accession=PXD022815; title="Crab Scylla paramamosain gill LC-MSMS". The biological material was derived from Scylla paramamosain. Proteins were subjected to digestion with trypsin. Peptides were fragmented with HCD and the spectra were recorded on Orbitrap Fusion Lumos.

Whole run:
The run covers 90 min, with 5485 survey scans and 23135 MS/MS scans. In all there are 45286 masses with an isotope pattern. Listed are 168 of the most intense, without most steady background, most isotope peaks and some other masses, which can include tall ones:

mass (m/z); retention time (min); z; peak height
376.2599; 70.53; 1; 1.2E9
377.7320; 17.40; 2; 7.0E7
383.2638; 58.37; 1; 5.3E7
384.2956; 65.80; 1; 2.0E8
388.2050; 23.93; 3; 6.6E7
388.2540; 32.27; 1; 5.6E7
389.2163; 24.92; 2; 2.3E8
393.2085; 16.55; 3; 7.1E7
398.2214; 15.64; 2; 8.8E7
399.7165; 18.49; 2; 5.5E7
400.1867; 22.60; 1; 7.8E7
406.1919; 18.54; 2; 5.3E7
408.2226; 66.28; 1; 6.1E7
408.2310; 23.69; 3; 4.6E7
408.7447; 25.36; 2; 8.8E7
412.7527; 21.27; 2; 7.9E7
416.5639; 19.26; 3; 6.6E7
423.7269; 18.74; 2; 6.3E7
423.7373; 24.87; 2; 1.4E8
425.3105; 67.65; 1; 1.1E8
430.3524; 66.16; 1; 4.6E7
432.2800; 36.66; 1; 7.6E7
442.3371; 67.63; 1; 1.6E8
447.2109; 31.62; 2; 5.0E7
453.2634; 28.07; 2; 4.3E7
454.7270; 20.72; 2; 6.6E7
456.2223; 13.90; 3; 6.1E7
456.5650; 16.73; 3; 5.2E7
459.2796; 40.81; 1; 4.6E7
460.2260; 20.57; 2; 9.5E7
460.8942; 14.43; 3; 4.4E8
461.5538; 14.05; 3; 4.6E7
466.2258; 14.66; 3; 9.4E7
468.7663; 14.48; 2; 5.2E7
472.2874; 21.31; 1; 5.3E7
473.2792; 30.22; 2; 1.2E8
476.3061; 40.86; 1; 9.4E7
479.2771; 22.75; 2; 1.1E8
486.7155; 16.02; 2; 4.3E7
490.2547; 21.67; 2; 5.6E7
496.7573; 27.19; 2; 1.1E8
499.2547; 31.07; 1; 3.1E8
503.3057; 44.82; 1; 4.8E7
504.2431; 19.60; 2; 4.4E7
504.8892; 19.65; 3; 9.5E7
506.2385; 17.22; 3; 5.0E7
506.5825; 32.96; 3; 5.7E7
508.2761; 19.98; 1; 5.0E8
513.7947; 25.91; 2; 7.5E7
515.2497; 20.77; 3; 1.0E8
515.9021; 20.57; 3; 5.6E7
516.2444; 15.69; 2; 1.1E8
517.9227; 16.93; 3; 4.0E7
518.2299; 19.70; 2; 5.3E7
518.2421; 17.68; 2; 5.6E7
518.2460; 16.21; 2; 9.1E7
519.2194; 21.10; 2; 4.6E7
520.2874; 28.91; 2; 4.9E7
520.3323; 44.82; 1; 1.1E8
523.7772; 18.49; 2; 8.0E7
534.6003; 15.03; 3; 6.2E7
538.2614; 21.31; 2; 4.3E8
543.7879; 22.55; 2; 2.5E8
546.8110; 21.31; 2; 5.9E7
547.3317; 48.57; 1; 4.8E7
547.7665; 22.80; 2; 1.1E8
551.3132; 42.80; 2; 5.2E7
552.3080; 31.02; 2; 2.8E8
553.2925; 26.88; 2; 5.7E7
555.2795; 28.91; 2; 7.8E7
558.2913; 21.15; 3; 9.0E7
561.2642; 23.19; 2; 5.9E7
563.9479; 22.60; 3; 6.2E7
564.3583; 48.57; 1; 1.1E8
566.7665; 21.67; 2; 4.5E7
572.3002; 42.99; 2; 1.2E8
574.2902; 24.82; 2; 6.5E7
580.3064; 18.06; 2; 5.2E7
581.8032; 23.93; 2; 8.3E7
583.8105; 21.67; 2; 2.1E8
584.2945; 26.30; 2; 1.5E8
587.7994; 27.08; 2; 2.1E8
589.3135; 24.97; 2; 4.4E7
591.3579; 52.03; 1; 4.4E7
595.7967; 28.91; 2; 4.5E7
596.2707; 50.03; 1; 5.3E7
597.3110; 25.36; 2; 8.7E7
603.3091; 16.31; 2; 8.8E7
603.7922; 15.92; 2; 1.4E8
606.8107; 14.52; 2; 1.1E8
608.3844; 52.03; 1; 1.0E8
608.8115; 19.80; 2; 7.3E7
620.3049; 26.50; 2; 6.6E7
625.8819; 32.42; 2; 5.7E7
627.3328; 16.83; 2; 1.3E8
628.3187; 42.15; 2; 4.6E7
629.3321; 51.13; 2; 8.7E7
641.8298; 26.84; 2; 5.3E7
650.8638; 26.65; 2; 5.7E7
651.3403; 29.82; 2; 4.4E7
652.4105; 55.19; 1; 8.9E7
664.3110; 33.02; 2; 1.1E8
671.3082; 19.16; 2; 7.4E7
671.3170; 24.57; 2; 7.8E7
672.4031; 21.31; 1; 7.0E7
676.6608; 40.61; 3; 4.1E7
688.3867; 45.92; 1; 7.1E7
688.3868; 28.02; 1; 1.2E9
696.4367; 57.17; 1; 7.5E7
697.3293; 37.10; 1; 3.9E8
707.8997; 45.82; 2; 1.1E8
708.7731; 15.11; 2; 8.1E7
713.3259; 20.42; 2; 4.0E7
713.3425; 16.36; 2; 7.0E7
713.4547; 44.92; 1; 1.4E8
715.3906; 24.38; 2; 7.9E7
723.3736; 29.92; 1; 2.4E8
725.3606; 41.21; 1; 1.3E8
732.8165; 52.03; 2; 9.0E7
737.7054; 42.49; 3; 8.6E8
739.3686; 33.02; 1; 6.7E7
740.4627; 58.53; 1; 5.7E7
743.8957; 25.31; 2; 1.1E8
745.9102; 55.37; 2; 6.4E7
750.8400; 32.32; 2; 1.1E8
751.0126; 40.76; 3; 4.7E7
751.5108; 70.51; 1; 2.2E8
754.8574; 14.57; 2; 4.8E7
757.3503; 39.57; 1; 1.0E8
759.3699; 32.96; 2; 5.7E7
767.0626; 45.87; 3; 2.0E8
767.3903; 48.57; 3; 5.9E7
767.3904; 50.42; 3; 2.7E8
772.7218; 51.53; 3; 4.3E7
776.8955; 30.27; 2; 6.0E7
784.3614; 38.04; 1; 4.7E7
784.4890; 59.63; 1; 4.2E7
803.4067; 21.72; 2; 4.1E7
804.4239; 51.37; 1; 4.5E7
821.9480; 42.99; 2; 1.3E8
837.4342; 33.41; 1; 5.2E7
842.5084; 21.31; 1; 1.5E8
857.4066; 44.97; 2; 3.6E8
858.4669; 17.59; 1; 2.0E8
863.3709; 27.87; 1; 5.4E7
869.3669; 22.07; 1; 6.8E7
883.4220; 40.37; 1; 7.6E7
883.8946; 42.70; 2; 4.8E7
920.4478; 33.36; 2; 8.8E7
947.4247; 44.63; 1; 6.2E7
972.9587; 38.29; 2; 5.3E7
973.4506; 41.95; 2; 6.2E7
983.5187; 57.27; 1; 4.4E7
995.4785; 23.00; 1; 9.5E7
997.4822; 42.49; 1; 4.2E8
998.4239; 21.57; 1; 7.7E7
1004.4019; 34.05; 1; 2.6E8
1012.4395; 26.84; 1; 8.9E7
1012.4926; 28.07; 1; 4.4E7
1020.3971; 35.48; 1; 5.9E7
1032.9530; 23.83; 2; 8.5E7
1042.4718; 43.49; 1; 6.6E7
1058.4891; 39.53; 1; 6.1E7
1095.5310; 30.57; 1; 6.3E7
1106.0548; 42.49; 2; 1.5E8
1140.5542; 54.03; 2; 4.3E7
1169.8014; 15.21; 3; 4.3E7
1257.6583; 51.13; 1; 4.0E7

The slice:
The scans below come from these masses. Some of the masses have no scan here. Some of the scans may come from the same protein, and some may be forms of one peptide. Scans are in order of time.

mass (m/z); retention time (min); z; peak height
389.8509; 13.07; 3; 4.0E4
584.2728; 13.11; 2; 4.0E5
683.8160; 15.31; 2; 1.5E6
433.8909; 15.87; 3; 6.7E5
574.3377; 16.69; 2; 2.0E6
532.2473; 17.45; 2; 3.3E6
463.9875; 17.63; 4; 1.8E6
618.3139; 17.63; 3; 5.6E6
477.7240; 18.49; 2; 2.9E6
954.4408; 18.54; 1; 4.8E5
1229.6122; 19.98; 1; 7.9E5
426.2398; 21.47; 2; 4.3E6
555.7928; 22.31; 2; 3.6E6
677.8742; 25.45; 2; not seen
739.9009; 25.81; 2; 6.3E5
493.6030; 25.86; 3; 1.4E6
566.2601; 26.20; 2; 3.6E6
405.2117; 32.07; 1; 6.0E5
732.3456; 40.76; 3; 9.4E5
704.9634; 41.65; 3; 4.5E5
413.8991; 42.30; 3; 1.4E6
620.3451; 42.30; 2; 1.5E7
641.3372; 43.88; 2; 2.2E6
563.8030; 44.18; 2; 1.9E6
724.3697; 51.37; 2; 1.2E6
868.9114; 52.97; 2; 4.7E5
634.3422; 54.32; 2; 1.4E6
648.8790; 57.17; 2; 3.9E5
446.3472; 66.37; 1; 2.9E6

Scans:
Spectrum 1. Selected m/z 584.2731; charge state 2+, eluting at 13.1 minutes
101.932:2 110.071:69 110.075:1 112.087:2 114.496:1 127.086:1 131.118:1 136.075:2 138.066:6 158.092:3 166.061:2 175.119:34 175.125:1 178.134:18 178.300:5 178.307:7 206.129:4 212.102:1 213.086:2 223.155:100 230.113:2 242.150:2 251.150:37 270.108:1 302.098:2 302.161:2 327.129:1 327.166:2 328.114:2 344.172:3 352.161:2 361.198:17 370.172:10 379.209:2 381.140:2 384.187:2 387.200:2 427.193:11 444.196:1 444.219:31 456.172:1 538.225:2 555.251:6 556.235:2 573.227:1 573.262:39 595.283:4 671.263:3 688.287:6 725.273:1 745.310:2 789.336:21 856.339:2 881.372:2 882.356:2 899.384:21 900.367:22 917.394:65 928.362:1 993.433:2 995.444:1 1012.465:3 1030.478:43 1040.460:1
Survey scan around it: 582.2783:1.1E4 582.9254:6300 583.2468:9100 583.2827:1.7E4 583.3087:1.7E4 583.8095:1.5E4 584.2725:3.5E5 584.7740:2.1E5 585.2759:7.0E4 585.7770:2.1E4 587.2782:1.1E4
Suggested sequence: HIQTDEGPDR (near certain, 99%)
Protein: Uncharacterized protein (O3P69_006335, A0AAW0U1Y2)
Peak labels: 110.071 = immonium H | 112.087 = immonium R-NH3 | 158.092 = y1-NH3 | 175.119 = y1 | 212.102 = internal QT-H2O | 213.086 = internal PD | 223.155 = a2 | 230.113 = internal QT | 242.150 = internal IQ | 251.150 = b2 | 270.108 = internal GPD | 302.098 = internal DEG | 361.198 = b3-H2O | 370.172 = y3-NH3 | 379.209 = b3 | 387.200 = y3 | 427.193 = y4-NH3 | 444.219 = y4 | 555.251 = y5-H2O | 556.235 = y5-NH3 | 573.262 = y5 | 595.283 = b5 | 671.263 = y6-NH3 | 688.287 = y6 | 789.336 = y7 | 899.384 = y8-H2O | 900.367 = y8-NH3 | 917.394 = y8 | 993.433 = b9 | 1012.465 = y9-H2O | 1030.478 = y9

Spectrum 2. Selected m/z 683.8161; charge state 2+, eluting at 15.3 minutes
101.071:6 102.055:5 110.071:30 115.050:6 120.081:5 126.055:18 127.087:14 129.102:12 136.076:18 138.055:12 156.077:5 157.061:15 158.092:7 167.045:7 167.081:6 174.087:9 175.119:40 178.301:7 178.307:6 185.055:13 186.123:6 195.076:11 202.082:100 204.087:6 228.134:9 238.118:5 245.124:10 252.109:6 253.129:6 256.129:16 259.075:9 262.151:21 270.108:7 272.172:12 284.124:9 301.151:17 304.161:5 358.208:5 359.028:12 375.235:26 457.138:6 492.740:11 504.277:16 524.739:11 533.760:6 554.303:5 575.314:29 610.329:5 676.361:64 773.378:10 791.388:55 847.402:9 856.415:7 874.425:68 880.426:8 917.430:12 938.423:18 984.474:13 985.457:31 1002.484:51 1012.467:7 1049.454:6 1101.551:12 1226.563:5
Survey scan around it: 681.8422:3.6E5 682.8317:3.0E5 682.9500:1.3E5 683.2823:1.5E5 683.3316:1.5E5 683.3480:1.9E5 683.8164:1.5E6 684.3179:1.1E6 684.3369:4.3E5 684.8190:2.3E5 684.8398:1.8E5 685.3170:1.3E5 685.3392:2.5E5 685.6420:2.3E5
Suggested sequence: SNVQM(ox)DTAEISR (near certain, 99%)
Protein: Basement membrane-specific heparan sulfate proteoglycan core protein-like (O3P69_003489, A0AAW0UHW4)
Peak labels: 101.071 = immonium Q | 102.055 = immonium E | 158.092 = y1-NH3 | 174.087 = a2 | 175.119 = y1 | 185.055 = b2-NH3 | 202.082 = b2 | 228.134 = internal VQ | 245.124 = y2-NH3 | 262.151 = y2 | 284.124 = b3-NH3 | 301.151 = b3 | 358.208 = y3-NH3 | 375.235 = y3 | 504.277 = y4 | 524.739 = y9-H2O++ | 575.314 = y5 | 676.361 = y6 | 773.378 = y7-H2O | 791.388 = y7 | 874.425 = y8-CH4SO | 938.423 = y8 | 1002.484 = y9-CH4SO | 1049.454 = y9-NH3 | 1101.551 = y10-CH4SO

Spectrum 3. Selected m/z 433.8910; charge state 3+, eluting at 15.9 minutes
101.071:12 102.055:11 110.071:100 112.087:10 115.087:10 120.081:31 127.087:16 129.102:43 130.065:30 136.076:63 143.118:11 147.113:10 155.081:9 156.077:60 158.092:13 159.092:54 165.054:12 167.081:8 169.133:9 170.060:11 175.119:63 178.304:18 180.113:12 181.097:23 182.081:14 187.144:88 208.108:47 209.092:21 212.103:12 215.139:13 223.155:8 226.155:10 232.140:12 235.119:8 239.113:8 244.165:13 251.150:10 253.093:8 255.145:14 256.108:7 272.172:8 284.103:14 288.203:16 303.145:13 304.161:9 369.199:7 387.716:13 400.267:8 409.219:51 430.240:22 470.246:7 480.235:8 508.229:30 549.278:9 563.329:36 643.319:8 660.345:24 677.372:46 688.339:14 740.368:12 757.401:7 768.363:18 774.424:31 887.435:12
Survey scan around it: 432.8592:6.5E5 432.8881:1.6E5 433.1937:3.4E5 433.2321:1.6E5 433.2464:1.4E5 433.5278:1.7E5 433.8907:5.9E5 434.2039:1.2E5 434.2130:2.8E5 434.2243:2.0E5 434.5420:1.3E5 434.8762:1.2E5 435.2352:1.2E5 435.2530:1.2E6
Suggested sequence: QPWNPNYRPK (near certain, 99%)
Protein: Uncharacterized protein (O3P69_006335, A0AAW0U1Y2)
Peak labels: 101.071 = a1 | 112.087 = immonium R-NH3 | 129.102 = y1-H2O | 136.076 = immonium Y | 147.113 = y1 | 159.092 = immonium W | 208.108 = b2-H2O | 209.092 = b2-NH3 | 226.155 = y2-H2O | 244.165 = y2 | 387.716 = y6++ | 400.267 = y3 | 508.229 = b4-H2O | 563.329 = y4 | 660.345 = y5-NH3 | 677.372 = y5 | 757.401 = y6-NH3 | 774.424 = y6

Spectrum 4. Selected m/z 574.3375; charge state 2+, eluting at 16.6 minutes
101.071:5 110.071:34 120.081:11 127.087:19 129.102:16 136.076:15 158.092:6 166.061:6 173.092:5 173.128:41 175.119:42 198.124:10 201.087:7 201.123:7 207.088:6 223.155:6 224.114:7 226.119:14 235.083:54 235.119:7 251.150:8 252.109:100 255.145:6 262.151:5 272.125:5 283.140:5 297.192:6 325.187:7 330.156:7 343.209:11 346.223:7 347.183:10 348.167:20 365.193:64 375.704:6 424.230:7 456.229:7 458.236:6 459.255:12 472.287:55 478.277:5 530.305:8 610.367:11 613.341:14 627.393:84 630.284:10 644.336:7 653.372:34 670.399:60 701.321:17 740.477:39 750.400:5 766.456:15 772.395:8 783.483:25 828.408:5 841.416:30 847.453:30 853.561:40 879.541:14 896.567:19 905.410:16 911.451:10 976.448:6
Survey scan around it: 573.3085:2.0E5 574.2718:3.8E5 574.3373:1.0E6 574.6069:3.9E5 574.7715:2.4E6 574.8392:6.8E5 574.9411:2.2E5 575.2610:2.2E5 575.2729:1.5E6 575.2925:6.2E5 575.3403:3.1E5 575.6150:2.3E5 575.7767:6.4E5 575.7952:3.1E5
Suggested sequence: GHGLIKVNGRP (toss-up, 45%); alternatively GGHLIKVNGRP (long shot, 10%)
Protein: Small ribosomal subunit protein uS9 (O3P69_017658, A0AAW0U011), if the peptide is right
Peak labels, taking the likeliest candidate: 110.071 = immonium H | 224.114 = a3 | 252.109 = b3 | 255.145 = y2-NH3 | 347.183 = b4-H2O | 365.193 = b4 | 478.277 = b5 | 653.372 = y6-NH3 | 670.399 = y6 | 766.456 = y7-NH3 | 783.483 = y7 | 879.541 = y8-NH3 | 896.567 = y8

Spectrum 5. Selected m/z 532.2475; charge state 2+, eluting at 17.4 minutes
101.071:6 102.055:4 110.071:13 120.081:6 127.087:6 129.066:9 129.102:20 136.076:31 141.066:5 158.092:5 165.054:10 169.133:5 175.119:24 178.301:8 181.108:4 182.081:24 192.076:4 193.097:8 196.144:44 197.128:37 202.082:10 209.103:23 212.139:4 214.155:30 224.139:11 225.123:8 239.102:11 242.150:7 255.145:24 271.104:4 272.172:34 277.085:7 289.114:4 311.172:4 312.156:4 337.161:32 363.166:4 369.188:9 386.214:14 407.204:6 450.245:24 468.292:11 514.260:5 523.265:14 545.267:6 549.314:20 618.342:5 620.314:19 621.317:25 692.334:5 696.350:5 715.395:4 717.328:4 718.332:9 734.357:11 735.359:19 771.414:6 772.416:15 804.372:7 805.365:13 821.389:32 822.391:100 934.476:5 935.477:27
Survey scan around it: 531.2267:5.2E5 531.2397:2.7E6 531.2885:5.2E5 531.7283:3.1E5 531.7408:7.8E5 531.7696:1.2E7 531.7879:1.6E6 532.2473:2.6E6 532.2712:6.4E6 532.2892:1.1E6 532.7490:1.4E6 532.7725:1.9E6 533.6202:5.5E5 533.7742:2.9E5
Suggested sequence: AHQLVM(ox)EGY (near certain, 99%)
Protein: Serine/threonine-protein phosphatase (O3P69_018560, A0AAW0T596)
Peak labels: 101.071 = immonium Q | 102.055 = immonium E | 110.071 = immonium H | 136.076 = immonium Y | 181.108 = a2 | 182.081 = y1 | 209.103 = b2 | 239.102 = y2 | 337.161 = b3 | 450.245 = b4 | 549.314 = b5 | 696.350 = b6

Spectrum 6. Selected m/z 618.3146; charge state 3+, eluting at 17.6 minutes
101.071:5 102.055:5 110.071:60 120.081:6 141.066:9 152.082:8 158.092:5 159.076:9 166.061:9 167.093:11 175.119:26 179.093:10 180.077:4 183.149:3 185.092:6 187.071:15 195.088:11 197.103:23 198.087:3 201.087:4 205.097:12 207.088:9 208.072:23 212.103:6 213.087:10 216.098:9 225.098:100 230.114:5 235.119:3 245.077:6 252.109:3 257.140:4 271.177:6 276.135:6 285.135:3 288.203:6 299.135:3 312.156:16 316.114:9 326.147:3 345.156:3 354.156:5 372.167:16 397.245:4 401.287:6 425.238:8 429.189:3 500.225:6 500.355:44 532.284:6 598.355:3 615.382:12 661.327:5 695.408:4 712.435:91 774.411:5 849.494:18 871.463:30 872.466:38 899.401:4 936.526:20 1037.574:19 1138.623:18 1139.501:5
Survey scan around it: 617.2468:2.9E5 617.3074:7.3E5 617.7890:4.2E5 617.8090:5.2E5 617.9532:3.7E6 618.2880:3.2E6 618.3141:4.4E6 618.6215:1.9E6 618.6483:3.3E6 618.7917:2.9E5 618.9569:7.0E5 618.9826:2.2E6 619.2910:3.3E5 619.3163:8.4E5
Suggested sequence: SHFGASQTTSHPDVIIR (near certain, 99%)
Protein: Basement membrane-specific heparan sulfate proteoglycan core protein-like (O3P69_003489, A0AAW0UHW4)
Peak labels: 101.071 = immonium Q | 110.071 = immonium H | 120.081 = immonium F | 141.066 = internal AS-H2O | 158.092 = y1-NH3 | 159.076 = internal AS | 175.119 = y1 | 185.092 = internal PD-CO | 197.103 = a2 | 198.087 = internal SQ-H2O | 205.097 = internal FG | 207.088 = b2-H2O | 212.103 = internal QT-H2O | 213.087 = internal PD | 216.098 = internal SQ | 225.098 = b2 | 230.114 = internal QT | 235.119 = internal HP | 257.140 = internal HF-CO | 271.177 = y2-NH3 | 276.135 = internal FGA | 285.135 = internal HF | 288.203 = y2 | 312.156 = internal PDV | 326.147 = internal TSH | 354.156 = b3-H2O | 372.167 = b3 | 401.287 = y3 | 425.238 = internal PDVI | 429.189 = b4 | 500.225 = b5 | 500.355 = y4 | 598.355 = y5-NH3 | 615.382 = y5 | 695.408 = y6-NH3 | 712.435 = y6 | 849.494 = y7 | 899.401 = b9-H2O | 936.526 = y8 | 1037.574 = y9 | 1138.623 = y10

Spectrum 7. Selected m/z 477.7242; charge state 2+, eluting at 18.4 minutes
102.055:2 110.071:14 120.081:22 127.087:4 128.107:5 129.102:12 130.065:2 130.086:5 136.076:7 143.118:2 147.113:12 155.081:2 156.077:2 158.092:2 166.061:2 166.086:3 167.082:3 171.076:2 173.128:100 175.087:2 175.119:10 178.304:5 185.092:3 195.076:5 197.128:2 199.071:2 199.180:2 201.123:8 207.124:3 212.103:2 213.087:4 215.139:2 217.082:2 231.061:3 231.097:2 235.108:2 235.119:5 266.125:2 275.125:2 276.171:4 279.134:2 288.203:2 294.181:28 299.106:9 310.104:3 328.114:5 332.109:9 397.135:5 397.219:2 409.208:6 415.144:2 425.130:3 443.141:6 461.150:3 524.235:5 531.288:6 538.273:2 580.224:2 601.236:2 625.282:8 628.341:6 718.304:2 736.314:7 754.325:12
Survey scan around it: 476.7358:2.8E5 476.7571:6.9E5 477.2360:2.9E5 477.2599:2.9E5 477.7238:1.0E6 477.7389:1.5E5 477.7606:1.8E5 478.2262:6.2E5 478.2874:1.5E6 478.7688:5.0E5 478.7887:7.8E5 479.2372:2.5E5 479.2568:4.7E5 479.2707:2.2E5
Suggested sequence: SIETDDFK (near certain, 99%)
Protein: Chitinase (O3P69_011199, A0AAW0STD4)
Peak labels: 102.055 = immonium E | 120.081 = immonium F | 129.102 = y1-H2O | 130.086 = y1-NH3 | 147.113 = y1 | 173.128 = a2 | 199.071 = internal TD-H2O | 201.123 = b2 | 213.087 = internal ET-H2O | 217.082 = internal TD | 231.061 = internal DD | 231.097 = internal ET | 276.171 = y2-H2O | 294.181 = y2 | 332.109 = internal TDD | 409.208 = y3 | 461.150 = internal ETDD | 524.235 = y4 | 625.282 = y5 | 736.314 = y6-H2O | 754.325 = y6

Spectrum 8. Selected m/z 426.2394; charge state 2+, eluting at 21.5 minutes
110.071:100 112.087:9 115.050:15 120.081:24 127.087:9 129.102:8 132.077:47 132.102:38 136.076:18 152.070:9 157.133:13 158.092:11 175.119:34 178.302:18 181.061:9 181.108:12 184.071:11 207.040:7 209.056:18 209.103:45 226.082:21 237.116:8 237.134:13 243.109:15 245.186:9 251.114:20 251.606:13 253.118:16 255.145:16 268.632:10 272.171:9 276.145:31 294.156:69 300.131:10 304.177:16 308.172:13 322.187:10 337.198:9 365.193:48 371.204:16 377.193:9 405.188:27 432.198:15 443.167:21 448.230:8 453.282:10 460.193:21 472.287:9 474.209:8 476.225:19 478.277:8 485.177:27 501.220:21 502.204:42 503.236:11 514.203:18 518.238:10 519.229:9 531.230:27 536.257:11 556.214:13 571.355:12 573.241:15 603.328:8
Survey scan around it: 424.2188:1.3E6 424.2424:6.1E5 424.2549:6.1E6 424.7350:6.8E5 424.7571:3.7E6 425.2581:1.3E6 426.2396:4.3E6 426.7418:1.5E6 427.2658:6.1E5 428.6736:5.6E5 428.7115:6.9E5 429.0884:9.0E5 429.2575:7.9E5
Suggested sequence: NQGVHALL (very likely, 85%)
Protein: RING-type domain-containing protein (O3P69_015364, A0AAW0T469)
Peak labels: 110.071 = immonium H | 132.102 = y1 | 226.082 = b2-NH3 | 243.109 = b2 | 245.186 = y2 | 268.632 = b5++ | 294.156 = internal GVH | 300.131 = b3 | 308.172 = internal VHA | 322.187 = internal HAL | 365.193 = internal GVHA | 453.282 = y4 | 519.229 = b5-NH3 | 536.257 = b5

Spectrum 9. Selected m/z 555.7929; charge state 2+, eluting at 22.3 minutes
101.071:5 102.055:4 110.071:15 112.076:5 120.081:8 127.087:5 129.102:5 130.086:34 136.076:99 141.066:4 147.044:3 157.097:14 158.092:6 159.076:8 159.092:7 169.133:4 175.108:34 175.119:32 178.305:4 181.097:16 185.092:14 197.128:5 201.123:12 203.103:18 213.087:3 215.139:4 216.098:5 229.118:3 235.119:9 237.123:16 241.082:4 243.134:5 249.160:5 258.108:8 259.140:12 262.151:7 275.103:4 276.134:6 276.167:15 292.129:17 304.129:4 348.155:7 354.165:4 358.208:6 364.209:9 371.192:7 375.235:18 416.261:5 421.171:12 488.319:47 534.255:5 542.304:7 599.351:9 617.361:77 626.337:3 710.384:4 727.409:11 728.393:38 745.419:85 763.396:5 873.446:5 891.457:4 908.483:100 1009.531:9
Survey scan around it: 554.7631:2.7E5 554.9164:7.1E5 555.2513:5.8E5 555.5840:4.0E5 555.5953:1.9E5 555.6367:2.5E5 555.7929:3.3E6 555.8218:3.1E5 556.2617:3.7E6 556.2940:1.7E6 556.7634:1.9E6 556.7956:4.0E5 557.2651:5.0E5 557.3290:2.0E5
Suggested sequence: TTYQELVTR (near certain, 99%)
Protein: RING-type domain-containing protein (O3P69_015364, A0AAW0T469)
Peak labels: 101.071 = immonium Q | 102.055 = immonium E | 136.076 = immonium Y | 158.092 = y1-NH3 | 175.108 = a2 | 175.119 = y1 | 185.092 = b2-H2O | 201.123 = internal VT | 203.103 = b2 | 215.139 = internal EL-CO | 243.134 = internal EL | 258.108 = internal QE | 259.140 = y2-NH3 | 276.167 = y2 | 292.129 = internal YQ | 348.155 = b3-H2O | 358.208 = y3-NH3 | 364.209 = y6-H2O++ | 371.192 = internal QEL | 375.235 = y3 | 421.171 = internal YQE | 488.319 = y4 | 534.255 = internal YQEL | 599.351 = y5-H2O | 617.361 = y5 | 727.409 = y6-H2O | 728.393 = y6-NH3 | 745.419 = y6 | 891.457 = y7-NH3 | 908.483 = y7 | 1009.531 = y8

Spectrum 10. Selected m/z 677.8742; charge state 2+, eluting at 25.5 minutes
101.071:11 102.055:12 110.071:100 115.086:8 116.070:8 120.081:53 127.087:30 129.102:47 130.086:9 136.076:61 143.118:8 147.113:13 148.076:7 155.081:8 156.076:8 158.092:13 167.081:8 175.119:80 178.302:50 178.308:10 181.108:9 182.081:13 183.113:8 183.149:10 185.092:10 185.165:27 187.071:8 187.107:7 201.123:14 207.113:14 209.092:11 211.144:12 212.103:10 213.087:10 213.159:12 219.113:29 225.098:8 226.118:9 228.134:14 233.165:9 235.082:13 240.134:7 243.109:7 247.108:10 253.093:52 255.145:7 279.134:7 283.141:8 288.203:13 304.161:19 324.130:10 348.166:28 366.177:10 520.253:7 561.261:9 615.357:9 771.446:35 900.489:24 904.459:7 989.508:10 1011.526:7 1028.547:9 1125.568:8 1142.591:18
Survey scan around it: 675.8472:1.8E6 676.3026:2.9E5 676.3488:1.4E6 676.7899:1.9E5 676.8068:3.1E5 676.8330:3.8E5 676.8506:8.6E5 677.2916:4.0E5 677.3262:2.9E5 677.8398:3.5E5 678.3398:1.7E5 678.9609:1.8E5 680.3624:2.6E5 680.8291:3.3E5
Suggested sequence: VLNQEGVQQALR (near certain, 99%)
Protein: RING-type domain-containing protein (O3P69_015364, A0AAW0T469)
Peak labels: 101.071 = immonium Q | 102.055 = immonium E | 158.092 = y1-NH3 | 175.119 = y1 | 185.165 = a2 | 213.159 = b2 | 288.203 = y2 | 615.357 = y5 | 771.446 = y7 | 900.489 = y8 | 1011.526 = y9-NH3 | 1028.547 = y9 | 1125.568 = y10-NH3 | 1142.591 = y10

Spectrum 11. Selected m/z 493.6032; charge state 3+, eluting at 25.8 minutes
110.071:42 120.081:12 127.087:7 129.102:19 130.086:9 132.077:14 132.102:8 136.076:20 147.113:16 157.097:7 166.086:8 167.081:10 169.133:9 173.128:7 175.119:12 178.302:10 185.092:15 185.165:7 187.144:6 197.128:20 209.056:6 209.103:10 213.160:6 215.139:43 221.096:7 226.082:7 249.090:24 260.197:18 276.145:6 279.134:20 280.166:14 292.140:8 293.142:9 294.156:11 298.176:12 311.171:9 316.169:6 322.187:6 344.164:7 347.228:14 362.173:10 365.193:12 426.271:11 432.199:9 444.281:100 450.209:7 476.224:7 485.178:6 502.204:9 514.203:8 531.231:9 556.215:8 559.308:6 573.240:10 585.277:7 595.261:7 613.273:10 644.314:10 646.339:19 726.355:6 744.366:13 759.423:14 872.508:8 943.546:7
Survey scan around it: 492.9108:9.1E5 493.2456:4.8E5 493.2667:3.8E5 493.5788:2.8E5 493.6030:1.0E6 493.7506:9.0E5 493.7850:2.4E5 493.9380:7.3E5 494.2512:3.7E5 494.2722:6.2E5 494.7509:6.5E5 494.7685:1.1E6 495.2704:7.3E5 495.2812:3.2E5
Suggested sequence: NQGVHALLSDPSLK (near certain, 99%)
Protein: RING-type domain-containing protein (O3P69_015364, A0AAW0T469)
Peak labels: 110.071 = immonium H | 129.102 = y1-H2O | 130.086 = y1-NH3 | 147.113 = y1 | 226.082 = b2-NH3 | 260.197 = y2 | 280.166 = internal PSL-H2O | 294.156 = internal GVH | 298.176 = internal PSL | 322.187 = internal HAL | 347.228 = y3 | 365.193 = internal GVHA | 426.271 = y4-H2O | 444.281 = y4 | 559.308 = y5 | 646.339 = y6 | 759.423 = y7 | 872.508 = y8 | 943.546 = y9

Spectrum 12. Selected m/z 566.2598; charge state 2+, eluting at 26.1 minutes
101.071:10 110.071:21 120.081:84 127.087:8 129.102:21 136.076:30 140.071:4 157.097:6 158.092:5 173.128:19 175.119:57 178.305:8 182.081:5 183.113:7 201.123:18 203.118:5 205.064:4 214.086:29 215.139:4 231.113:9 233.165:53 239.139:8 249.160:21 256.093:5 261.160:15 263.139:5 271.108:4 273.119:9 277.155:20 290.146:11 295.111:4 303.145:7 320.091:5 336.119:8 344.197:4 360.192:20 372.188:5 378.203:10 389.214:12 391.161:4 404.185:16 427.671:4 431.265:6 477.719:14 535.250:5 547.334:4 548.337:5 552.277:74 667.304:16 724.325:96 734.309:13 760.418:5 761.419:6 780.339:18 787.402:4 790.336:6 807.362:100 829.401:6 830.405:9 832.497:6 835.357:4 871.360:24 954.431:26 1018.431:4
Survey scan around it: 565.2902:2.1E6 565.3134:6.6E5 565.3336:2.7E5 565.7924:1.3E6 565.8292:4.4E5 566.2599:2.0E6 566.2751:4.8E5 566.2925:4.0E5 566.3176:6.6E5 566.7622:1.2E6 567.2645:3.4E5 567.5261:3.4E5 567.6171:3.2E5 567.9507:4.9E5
Suggested sequence: LFM(ox)GDYVDR (near certain, 99%)
Protein: Serine/threonine-protein phosphatase (O3P69_018560, A0AAW0T596)
Peak labels: 120.081 = immonium F | 136.076 = immonium Y | 158.092 = y1-NH3 | 175.119 = y1 | 205.064 = internal M(ox)G | 233.165 = a2 | 261.160 = b2 | 263.139 = internal YV | 273.119 = y2-NH3 | 290.146 = y2 | 295.111 = internal FM(ox) | 320.091 = internal M(ox)GD | 336.119 = internal GDY | 344.197 = b3-CH4SO | 372.188 = y3-NH3 | 389.214 = y3 | 427.671 = y7-NH3++ | 535.250 = y4-NH3 | 552.277 = y4 | 667.304 = y5 | 724.325 = y6 | 807.362 = y7-CH4SO | 871.360 = y7 | 954.431 = y8-CH4SO | 1018.431 = y8

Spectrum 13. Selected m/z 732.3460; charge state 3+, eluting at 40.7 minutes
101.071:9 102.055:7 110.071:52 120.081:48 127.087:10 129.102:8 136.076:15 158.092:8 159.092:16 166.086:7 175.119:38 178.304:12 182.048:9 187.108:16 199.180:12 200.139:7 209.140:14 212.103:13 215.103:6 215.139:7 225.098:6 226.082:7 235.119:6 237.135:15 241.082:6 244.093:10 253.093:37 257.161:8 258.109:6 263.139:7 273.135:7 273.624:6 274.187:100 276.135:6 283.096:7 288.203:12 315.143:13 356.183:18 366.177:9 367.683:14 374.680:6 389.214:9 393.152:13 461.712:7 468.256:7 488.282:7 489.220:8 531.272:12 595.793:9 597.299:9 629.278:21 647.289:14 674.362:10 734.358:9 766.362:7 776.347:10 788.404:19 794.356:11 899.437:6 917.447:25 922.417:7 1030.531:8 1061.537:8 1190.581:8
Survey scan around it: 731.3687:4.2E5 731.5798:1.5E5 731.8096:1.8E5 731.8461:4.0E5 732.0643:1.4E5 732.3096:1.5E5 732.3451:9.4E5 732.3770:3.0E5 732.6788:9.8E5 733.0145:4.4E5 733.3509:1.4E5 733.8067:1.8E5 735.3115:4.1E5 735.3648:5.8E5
Suggested sequence: HVHDGTFQENIENWVDVR (near certain, 99%)
Protein: Basement membrane-specific heparan sulfate proteoglycan core protein-like (O3P69_003489, A0AAW0UHW4)
Peak labels: 101.071 = immonium Q | 102.055 = immonium E | 110.071 = immonium H | 120.081 = immonium F | 158.092 = y1-NH3 | 159.092 = immonium W | 175.119 = y1 | 187.108 = internal VD-CO | 209.140 = a2 | 215.103 = internal VD | 225.098 = internal HD-CO | 226.082 = internal EN-H2O | 237.135 = b2 | 244.093 = internal EN | 253.093 = internal HD | 257.161 = y2-NH3 | 258.109 = internal QE | 273.624 = b5++ | 274.187 = y2 | 276.135 = internal FQ | 315.143 = b6-H2O++ | 356.183 = b3-H2O | 389.214 = y3 | 461.712 = b8++ | 488.282 = y4 | 489.220 = b4 | 629.278 = b6-H2O | 647.289 = b6 | 674.362 = y5 | 766.362 = y12-NH3++ | 776.347 = b7-H2O | 788.404 = y6 | 794.356 = b7 | 899.437 = y7-H2O | 917.447 = y7 | 922.417 = b8 | 1030.531 = y8

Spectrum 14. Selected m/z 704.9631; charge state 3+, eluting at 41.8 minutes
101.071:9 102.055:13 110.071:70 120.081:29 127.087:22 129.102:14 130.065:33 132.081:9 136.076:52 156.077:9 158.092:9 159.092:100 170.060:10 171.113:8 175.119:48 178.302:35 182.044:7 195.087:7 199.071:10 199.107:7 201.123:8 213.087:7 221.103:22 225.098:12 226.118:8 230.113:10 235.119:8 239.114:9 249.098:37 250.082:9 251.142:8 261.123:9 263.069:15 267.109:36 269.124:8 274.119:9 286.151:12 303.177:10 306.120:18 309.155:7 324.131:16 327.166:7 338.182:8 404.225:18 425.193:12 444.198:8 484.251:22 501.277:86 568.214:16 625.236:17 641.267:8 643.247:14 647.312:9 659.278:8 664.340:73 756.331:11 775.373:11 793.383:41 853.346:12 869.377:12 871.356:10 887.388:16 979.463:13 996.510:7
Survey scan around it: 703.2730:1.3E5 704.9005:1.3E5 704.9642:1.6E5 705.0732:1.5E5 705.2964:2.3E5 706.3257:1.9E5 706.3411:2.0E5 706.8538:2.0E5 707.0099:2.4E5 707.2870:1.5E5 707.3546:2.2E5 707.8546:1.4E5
Suggested sequence: EHGFDGLDM(ox)DWEYPTQR picked at isotope +1 (near certain, 99%)
Protein: Chitinase (O3P69_011199, A0AAW0STD4)
Peak labels: 101.071 = immonium Q | 102.055 = a1 | 110.071 = immonium H | 120.081 = immonium F | 136.076 = immonium Y | 158.092 = y1-NH3 | 159.092 = immonium W | 171.113 = internal GL | 175.119 = y1 | 195.087 = internal HG | 199.107 = internal PT | 230.113 = internal TQ | 239.114 = a2 | 249.098 = b2-H2O | 251.142 = y4++ | 261.123 = internal YP | 263.069 = internal DM(ox) | 267.109 = b2 | 286.151 = y2-NH3 | 303.177 = y2 | 306.120 = b3-H2O | 309.155 = internal PTQ-H2O | 324.131 = b3 | 327.166 = internal PTQ | 404.225 = y3 | 484.251 = y4-NH3 | 501.277 = y4 | 568.214 = b5-H2O | 625.236 = b6-H2O | 643.247 = b6 | 647.312 = y5-NH3 | 664.340 = y5 | 756.331 = b7 | 775.373 = y6-H2O | 793.383 = y6 | 853.346 = b8-H2O | 871.356 = b8 | 979.463 = y7

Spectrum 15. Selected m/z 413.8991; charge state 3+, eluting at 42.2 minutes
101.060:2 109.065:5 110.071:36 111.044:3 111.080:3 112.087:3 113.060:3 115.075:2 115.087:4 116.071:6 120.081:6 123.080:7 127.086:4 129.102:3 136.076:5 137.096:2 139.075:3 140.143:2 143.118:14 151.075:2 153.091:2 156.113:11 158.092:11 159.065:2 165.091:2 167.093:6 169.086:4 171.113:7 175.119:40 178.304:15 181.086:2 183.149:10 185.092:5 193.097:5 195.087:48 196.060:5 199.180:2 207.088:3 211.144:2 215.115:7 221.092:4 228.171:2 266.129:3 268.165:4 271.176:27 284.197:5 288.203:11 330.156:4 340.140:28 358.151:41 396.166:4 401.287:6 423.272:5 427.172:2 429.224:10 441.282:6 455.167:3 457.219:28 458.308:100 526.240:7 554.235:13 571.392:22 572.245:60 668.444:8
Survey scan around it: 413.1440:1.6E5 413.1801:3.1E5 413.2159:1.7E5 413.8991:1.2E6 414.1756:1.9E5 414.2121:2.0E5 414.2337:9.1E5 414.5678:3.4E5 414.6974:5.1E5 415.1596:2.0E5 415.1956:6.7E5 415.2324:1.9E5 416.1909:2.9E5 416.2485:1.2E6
Suggested sequence: HGYVDPLGILR (near certain, 99%)
Protein: Uncharacterized protein (O3P69_006335, A0AAW0U1Y2)
Peak labels: 110.071 = immonium H | 112.087 = immonium R-NH3 | 136.076 = immonium Y | 143.118 = internal LG-CO | 158.092 = y1-NH3 | 167.093 = a2 | 171.113 = internal LG | 175.119 = y1 | 183.149 = internal PL-CO | 193.097 = internal GY-CO | 195.087 = b2 | 211.144 = internal PL | 221.092 = internal GY | 268.165 = internal PLG | 271.176 = y2-NH3 | 284.197 = internal LGI | 288.203 = y2 | 330.156 = a3 | 340.140 = b3-H2O | 358.151 = b3 | 401.287 = y3 | 429.224 = a4 | 441.282 = y4-NH3 | 457.219 = b4 | 458.308 = y4 | 554.235 = b5-H2O | 571.392 = y5 | 572.245 = b5 | 668.444 = y6

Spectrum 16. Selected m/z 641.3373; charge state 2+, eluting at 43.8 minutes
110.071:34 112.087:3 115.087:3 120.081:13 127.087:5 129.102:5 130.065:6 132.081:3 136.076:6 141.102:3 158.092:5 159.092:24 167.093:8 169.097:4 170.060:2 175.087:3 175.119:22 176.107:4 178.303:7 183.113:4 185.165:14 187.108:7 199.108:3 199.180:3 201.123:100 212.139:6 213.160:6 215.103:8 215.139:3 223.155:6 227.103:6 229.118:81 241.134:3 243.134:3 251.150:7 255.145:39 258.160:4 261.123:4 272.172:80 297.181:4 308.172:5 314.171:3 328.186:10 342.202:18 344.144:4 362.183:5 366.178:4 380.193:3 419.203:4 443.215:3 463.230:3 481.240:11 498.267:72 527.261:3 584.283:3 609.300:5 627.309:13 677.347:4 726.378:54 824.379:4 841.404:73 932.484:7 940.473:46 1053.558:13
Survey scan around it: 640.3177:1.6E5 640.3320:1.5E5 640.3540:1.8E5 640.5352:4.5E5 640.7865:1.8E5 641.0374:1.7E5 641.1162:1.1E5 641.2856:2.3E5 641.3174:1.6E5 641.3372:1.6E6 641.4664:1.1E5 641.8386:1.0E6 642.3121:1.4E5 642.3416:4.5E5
Suggested sequence: DLLVDVEPEPR (near certain, 99%)
Protein: RING-type domain-containing protein (O3P69_015364, A0AAW0T469)
Peak labels: 112.087 = immonium R-NH3 | 158.092 = y1-NH3 | 175.119 = y1 | 185.165 = internal LV-CO | 187.108 = internal VD-CO | 199.108 = internal EP-CO | 201.123 = a2 | 213.160 = internal LV | 215.103 = internal VD | 227.103 = internal EP | 229.118 = b2 | 255.145 = y2-NH3 | 272.172 = y2 | 314.171 = internal VDV | 328.186 = internal LVD | 342.202 = b3 | 344.144 = internal DVE | 443.215 = internal VDVE | 481.240 = y4-NH3 | 498.267 = y4 | 609.300 = y5-H2O | 627.309 = y5 | 726.378 = y6 | 824.379 = y7-NH3 | 841.404 = y7 | 940.473 = y8 | 1053.558 = y9

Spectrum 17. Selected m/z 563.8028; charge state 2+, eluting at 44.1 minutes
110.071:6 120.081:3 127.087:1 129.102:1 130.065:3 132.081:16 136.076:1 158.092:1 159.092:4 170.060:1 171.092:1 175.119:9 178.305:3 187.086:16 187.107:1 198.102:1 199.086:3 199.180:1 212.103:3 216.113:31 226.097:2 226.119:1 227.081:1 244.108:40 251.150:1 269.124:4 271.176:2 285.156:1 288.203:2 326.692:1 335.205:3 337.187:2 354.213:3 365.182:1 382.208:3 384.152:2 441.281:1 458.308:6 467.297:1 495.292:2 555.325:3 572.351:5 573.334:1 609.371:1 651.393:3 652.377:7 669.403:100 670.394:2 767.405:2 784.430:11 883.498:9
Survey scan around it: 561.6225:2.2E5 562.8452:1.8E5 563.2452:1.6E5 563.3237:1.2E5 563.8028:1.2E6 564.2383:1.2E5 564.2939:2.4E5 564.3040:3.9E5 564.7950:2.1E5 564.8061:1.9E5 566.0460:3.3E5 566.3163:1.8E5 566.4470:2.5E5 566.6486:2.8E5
Suggested sequence: GWVDPNGLLR (near certain, 99%)
Protein: Uncharacterized protein (O3P69_006335, A0AAW0U1Y2)
Peak labels: 158.092 = y1-NH3 | 159.092 = immonium W | 175.119 = y1 | 212.103 = internal PN | 216.113 = a2 | 226.097 = b2-H2O | 244.108 = b2 | 269.124 = internal PNG | 271.176 = y2-NH3 | 285.156 = internal NGL | 288.203 = y2 | 326.692 = y6-NH3++ | 335.205 = y6++ | 382.208 = internal PNGL | 384.152 = internal DPNG | 441.281 = y4-NH3 | 458.308 = y4 | 495.292 = internal PNGLL | 555.325 = y5-NH3 | 572.351 = y5 | 652.377 = y6-NH3 | 669.403 = y6 | 767.405 = y7-NH3 | 784.430 = y7 | 883.498 = y8

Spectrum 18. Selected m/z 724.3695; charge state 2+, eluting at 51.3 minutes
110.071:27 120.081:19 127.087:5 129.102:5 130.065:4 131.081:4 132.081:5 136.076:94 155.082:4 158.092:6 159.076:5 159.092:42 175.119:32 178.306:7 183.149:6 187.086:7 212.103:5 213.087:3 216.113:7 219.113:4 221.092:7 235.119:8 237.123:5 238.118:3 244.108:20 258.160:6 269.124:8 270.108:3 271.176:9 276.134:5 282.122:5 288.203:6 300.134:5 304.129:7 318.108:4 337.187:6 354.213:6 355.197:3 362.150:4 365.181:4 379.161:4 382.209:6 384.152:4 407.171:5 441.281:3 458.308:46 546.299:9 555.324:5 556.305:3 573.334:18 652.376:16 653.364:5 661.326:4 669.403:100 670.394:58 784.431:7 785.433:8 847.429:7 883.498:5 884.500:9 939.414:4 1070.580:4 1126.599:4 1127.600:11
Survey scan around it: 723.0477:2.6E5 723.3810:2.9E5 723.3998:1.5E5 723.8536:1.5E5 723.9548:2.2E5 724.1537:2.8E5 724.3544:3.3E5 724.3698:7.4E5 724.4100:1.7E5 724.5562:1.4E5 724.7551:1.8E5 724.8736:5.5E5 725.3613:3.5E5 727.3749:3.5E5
Compared with scan 17, the neutral mass is about 321.13 Da heavier. Shared peaks include that scan's y1, y2, y4, y6, y7 and y8.
Suggested sequence: GTYGWVDPNGLLR (near certain, 99%)
Protein: Uncharacterized protein (O3P69_006335, A0AAW0U1Y2)
Peak labels: 131.081 = a2 | 136.076 = immonium Y | 158.092 = y1-NH3 | 159.076 = b2 | 159.092 = immonium W | 175.119 = y1 | 212.103 = internal PN | 213.087 = internal DP | 216.113 = internal GW-CO | 221.092 = internal YG | 244.108 = internal GW | 269.124 = internal PNG | 271.176 = y2-NH3 | 288.203 = y2 | 304.129 = b3-H2O | 379.161 = b4 | 382.209 = internal PNGL | 384.152 = internal DPNG | 407.171 = internal YGW | 441.281 = y4-NH3 | 458.308 = y4 | 555.324 = y5-NH3 | 652.376 = y6-NH3 | 669.403 = y6 | 784.431 = y7 | 883.498 = y8 | 1126.599 = y10

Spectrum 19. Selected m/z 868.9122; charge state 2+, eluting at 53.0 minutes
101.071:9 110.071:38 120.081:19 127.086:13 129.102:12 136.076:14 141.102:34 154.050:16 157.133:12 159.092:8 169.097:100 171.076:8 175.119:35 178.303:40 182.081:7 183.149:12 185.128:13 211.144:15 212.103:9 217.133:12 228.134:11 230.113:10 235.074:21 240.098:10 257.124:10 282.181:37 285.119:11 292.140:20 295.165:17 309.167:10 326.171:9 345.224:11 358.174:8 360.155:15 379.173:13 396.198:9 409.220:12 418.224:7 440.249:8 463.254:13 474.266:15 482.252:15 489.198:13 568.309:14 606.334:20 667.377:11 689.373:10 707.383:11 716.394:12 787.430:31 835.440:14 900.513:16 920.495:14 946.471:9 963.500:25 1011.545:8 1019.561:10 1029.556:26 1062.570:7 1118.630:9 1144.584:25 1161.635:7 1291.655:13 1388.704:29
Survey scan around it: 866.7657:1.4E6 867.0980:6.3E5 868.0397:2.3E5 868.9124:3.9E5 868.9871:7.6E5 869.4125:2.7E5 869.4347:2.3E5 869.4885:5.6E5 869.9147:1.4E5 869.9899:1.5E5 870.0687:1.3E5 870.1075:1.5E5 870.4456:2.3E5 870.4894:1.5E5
Suggested sequence: SM(ox)NPFDEIAIEEAVR (near certain, 99%)
Protein: Electron transfer flavoprotein subunit beta (O3P69_018181, A0AAW0TIW9)
Peak labels: 120.081 = immonium F | 171.076 = b2-CH4SO | 175.119 = y1 | 235.074 = b2 | 285.119 = b3-CH4SO | 345.224 = y3 | 360.155 = internal PFD | 474.266 = y4 | 489.198 = internal PFDE | 716.394 = y6 | 787.430 = y7 | 900.513 = y8 | 1011.545 = y9-H2O | 1029.556 = y9 | 1144.584 = y10 | 1291.655 = y11 | 1388.704 = y12

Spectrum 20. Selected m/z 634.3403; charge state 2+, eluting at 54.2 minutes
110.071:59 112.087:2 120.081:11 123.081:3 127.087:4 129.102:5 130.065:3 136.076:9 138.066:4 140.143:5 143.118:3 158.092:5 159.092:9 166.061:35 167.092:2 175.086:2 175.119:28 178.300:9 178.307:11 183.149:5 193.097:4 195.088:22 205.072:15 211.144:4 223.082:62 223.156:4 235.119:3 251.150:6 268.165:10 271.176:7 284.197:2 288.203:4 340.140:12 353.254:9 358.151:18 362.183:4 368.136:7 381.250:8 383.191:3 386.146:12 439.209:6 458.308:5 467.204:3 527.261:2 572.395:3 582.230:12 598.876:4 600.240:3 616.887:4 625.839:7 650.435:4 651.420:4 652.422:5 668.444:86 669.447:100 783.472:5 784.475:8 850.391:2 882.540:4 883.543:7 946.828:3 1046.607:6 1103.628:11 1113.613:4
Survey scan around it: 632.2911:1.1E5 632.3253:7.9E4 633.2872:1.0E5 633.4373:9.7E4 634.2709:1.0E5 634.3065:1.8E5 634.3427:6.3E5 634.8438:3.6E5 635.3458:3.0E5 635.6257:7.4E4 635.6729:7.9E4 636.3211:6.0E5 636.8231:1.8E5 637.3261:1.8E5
Against scan 15, this peptide measures about 27.99 Da heavier. Shared peaks include that scan's y1, y2, y4 and y6. Shifted by that mass: scan 15's b2 to 223.082, b3 to 386.146, b5 to 600.240.
Suggested sequence: (fo)-HGYVDPLGILR (very likely, 85%)
Protein: Uncharacterized protein (O3P69_006335, A0AAW0U1Y2)
Peak labels: 110.071 = immonium H | 112.087 = immonium R-NH3 | 136.076 = immonium Y | 138.066 = a1 | 158.092 = y1-NH3 | 166.061 = b1 | 175.119 = y1 | 183.149 = internal PL-CO | 195.088 = a2 | 205.072 = b2-H2O | 211.144 = internal PL | 223.082 = b2 | 268.165 = internal PLG | 271.176 = y2-NH3 | 284.197 = internal LGI | 288.203 = y2 | 358.151 = a3 | 368.136 = b3-H2O | 381.250 = internal PLGI | 383.191 = internal DPLG | 386.146 = b3 | 458.308 = y4 | 467.204 = b4-H2O | 582.230 = b5-H2O | 600.240 = b5 | 651.420 = y6-NH3 | 668.444 = y6 | 783.472 = y7 | 882.540 = y8

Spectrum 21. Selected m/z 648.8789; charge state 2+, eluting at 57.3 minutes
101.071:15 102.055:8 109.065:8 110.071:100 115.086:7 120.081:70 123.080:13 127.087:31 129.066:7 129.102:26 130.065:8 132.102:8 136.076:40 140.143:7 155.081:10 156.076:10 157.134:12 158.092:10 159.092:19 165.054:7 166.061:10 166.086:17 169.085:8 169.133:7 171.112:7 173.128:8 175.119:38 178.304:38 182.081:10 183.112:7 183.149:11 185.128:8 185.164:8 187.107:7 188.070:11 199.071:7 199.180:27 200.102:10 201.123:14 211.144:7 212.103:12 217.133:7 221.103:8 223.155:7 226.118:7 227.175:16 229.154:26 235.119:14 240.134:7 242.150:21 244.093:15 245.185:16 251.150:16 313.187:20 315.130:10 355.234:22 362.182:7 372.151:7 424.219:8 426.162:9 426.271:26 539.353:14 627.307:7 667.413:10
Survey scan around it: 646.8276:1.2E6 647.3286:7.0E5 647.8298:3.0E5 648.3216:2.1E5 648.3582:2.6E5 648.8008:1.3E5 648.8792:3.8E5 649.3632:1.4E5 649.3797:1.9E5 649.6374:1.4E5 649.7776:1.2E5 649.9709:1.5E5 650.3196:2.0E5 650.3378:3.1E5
Suggested sequence: ILQALQDQAAIL (very likely, 90%)
Protein: Ornithine aminotransferase (O3P69_018722, A0AAW0SUL5)
Peak labels: 101.071 = immonium Q | 132.102 = y1 | 199.180 = a2 | 227.175 = b2 | 245.185 = y2 | 355.234 = b3 | 426.271 = b4 | 539.353 = b5 | 667.413 = b6

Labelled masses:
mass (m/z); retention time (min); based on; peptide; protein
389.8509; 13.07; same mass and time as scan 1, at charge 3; HIQTDEGPDR; Uncharacterized protein (A0AAW0U1Y2)
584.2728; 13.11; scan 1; HIQTDEGPDR; Uncharacterized protein (A0AAW0U1Y2)
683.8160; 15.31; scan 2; SNVQM(ox)DTAEISR; Basement membrane-specific heparan sulfate proteoglycan core protein-like (A0AAW0UHW4)
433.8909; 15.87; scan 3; QPWNPNYRPK; Uncharacterized protein (A0AAW0U1Y2)
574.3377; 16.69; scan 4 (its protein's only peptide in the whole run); GHGLIKVNGRP (only a guess); Small ribosomal subunit protein uS9 (A0AAW0U011), if the peptide is right (rests on one peptide)
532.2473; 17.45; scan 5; AHQLVM(ox)EGY; Serine/threonine-protein phosphatase (A0AAW0T596)
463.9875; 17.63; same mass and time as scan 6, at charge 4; SHFGASQTTSHPDVIIR; Basement membrane-specific heparan sulfate proteoglycan core protein-like (A0AAW0UHW4)
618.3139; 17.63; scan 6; SHFGASQTTSHPDVIIR; Basement membrane-specific heparan sulfate proteoglycan core protein-like (A0AAW0UHW4)
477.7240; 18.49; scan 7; SIETDDFK; Chitinase (A0AAW0STD4)
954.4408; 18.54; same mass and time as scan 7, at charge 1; SIETDDFK; Chitinase (A0AAW0STD4)
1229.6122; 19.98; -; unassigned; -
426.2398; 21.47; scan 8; NQGVHALL; RING-type domain-containing protein (A0AAW0T469)
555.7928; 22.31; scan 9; TTYQELVTR; RING-type domain-containing protein (A0AAW0T469)
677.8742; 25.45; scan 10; VLNQEGVQQALR; RING-type domain-containing protein (A0AAW0T469)
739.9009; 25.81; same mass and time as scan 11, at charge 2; NQGVHALLSDPSLK; RING-type domain-containing protein (A0AAW0T469)
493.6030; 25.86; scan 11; NQGVHALLSDPSLK; RING-type domain-containing protein (A0AAW0T469)
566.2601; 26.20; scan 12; LFM(ox)GDYVDR; Serine/threonine-protein phosphatase (A0AAW0T596)
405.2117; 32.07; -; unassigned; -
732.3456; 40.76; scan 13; HVHDGTFQENIENWVDVR; Basement membrane-specific heparan sulfate proteoglycan core protein-like (A0AAW0UHW4)
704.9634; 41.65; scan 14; EHGFDGLDM(ox)DWEYPTQR picked at isotope +1; Chitinase (A0AAW0STD4)
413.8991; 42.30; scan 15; HGYVDPLGILR; Uncharacterized protein (A0AAW0U1Y2)
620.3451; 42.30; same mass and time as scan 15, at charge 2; HGYVDPLGILR; Uncharacterized protein (A0AAW0U1Y2)
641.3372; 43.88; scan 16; DLLVDVEPEPR; RING-type domain-containing protein (A0AAW0T469)
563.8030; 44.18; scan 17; GWVDPNGLLR; Uncharacterized protein (A0AAW0U1Y2)
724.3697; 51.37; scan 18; GTYGWVDPNGLLR; Uncharacterized protein (A0AAW0U1Y2)
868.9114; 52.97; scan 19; SM(ox)NPFDEIAIEEAVR; Electron transfer flavoprotein subunit beta (A0AAW0TIW9)
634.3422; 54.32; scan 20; (fo)-HGYVDPLGILR; Uncharacterized protein (A0AAW0U1Y2)
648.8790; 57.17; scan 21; ILQALQDQAAIL; Ornithine aminotransferase (A0AAW0SUL5)
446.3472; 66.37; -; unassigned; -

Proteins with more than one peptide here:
- Scans 1, 3, 15, 17, 18 and 20: 5 peptides of Uncharacterized protein (O3P69_006335, A0AAW0U1Y2). These scans cover residues 31-40, 64-76, 112-121 and 263-273 of its 301 residues.
- Scans 2, 6 and 13: 3 peptides of Basement membrane-specific heparan sulfate proteoglycan core protein-like (O3P69_003489, A0AAW0UHW4). These scans cover residues 2197-2213, 2221-2238 and 2293-2304 of its 2412 residues.
- Scans 5 and 12: 2 peptides of Serine/threonine-protein phosphatase (O3P69_018560, A0AAW0T596). These scans cover residues 81-89 and 240-248 of its 309 residues.
- Scans 7 and 14: 2 peptides of Chitinase (O3P69_011199, A0AAW0STD4). These scans cover residues 135-151 and 363-370 of its 489 residues.
- Scans 8, 9, 10, 11 and 16: 5 peptides of RING-type domain-containing protein (O3P69_015364, A0AAW0T469). These scans cover residues 86-110, 146-157 and 213-221 of its 1620 residues.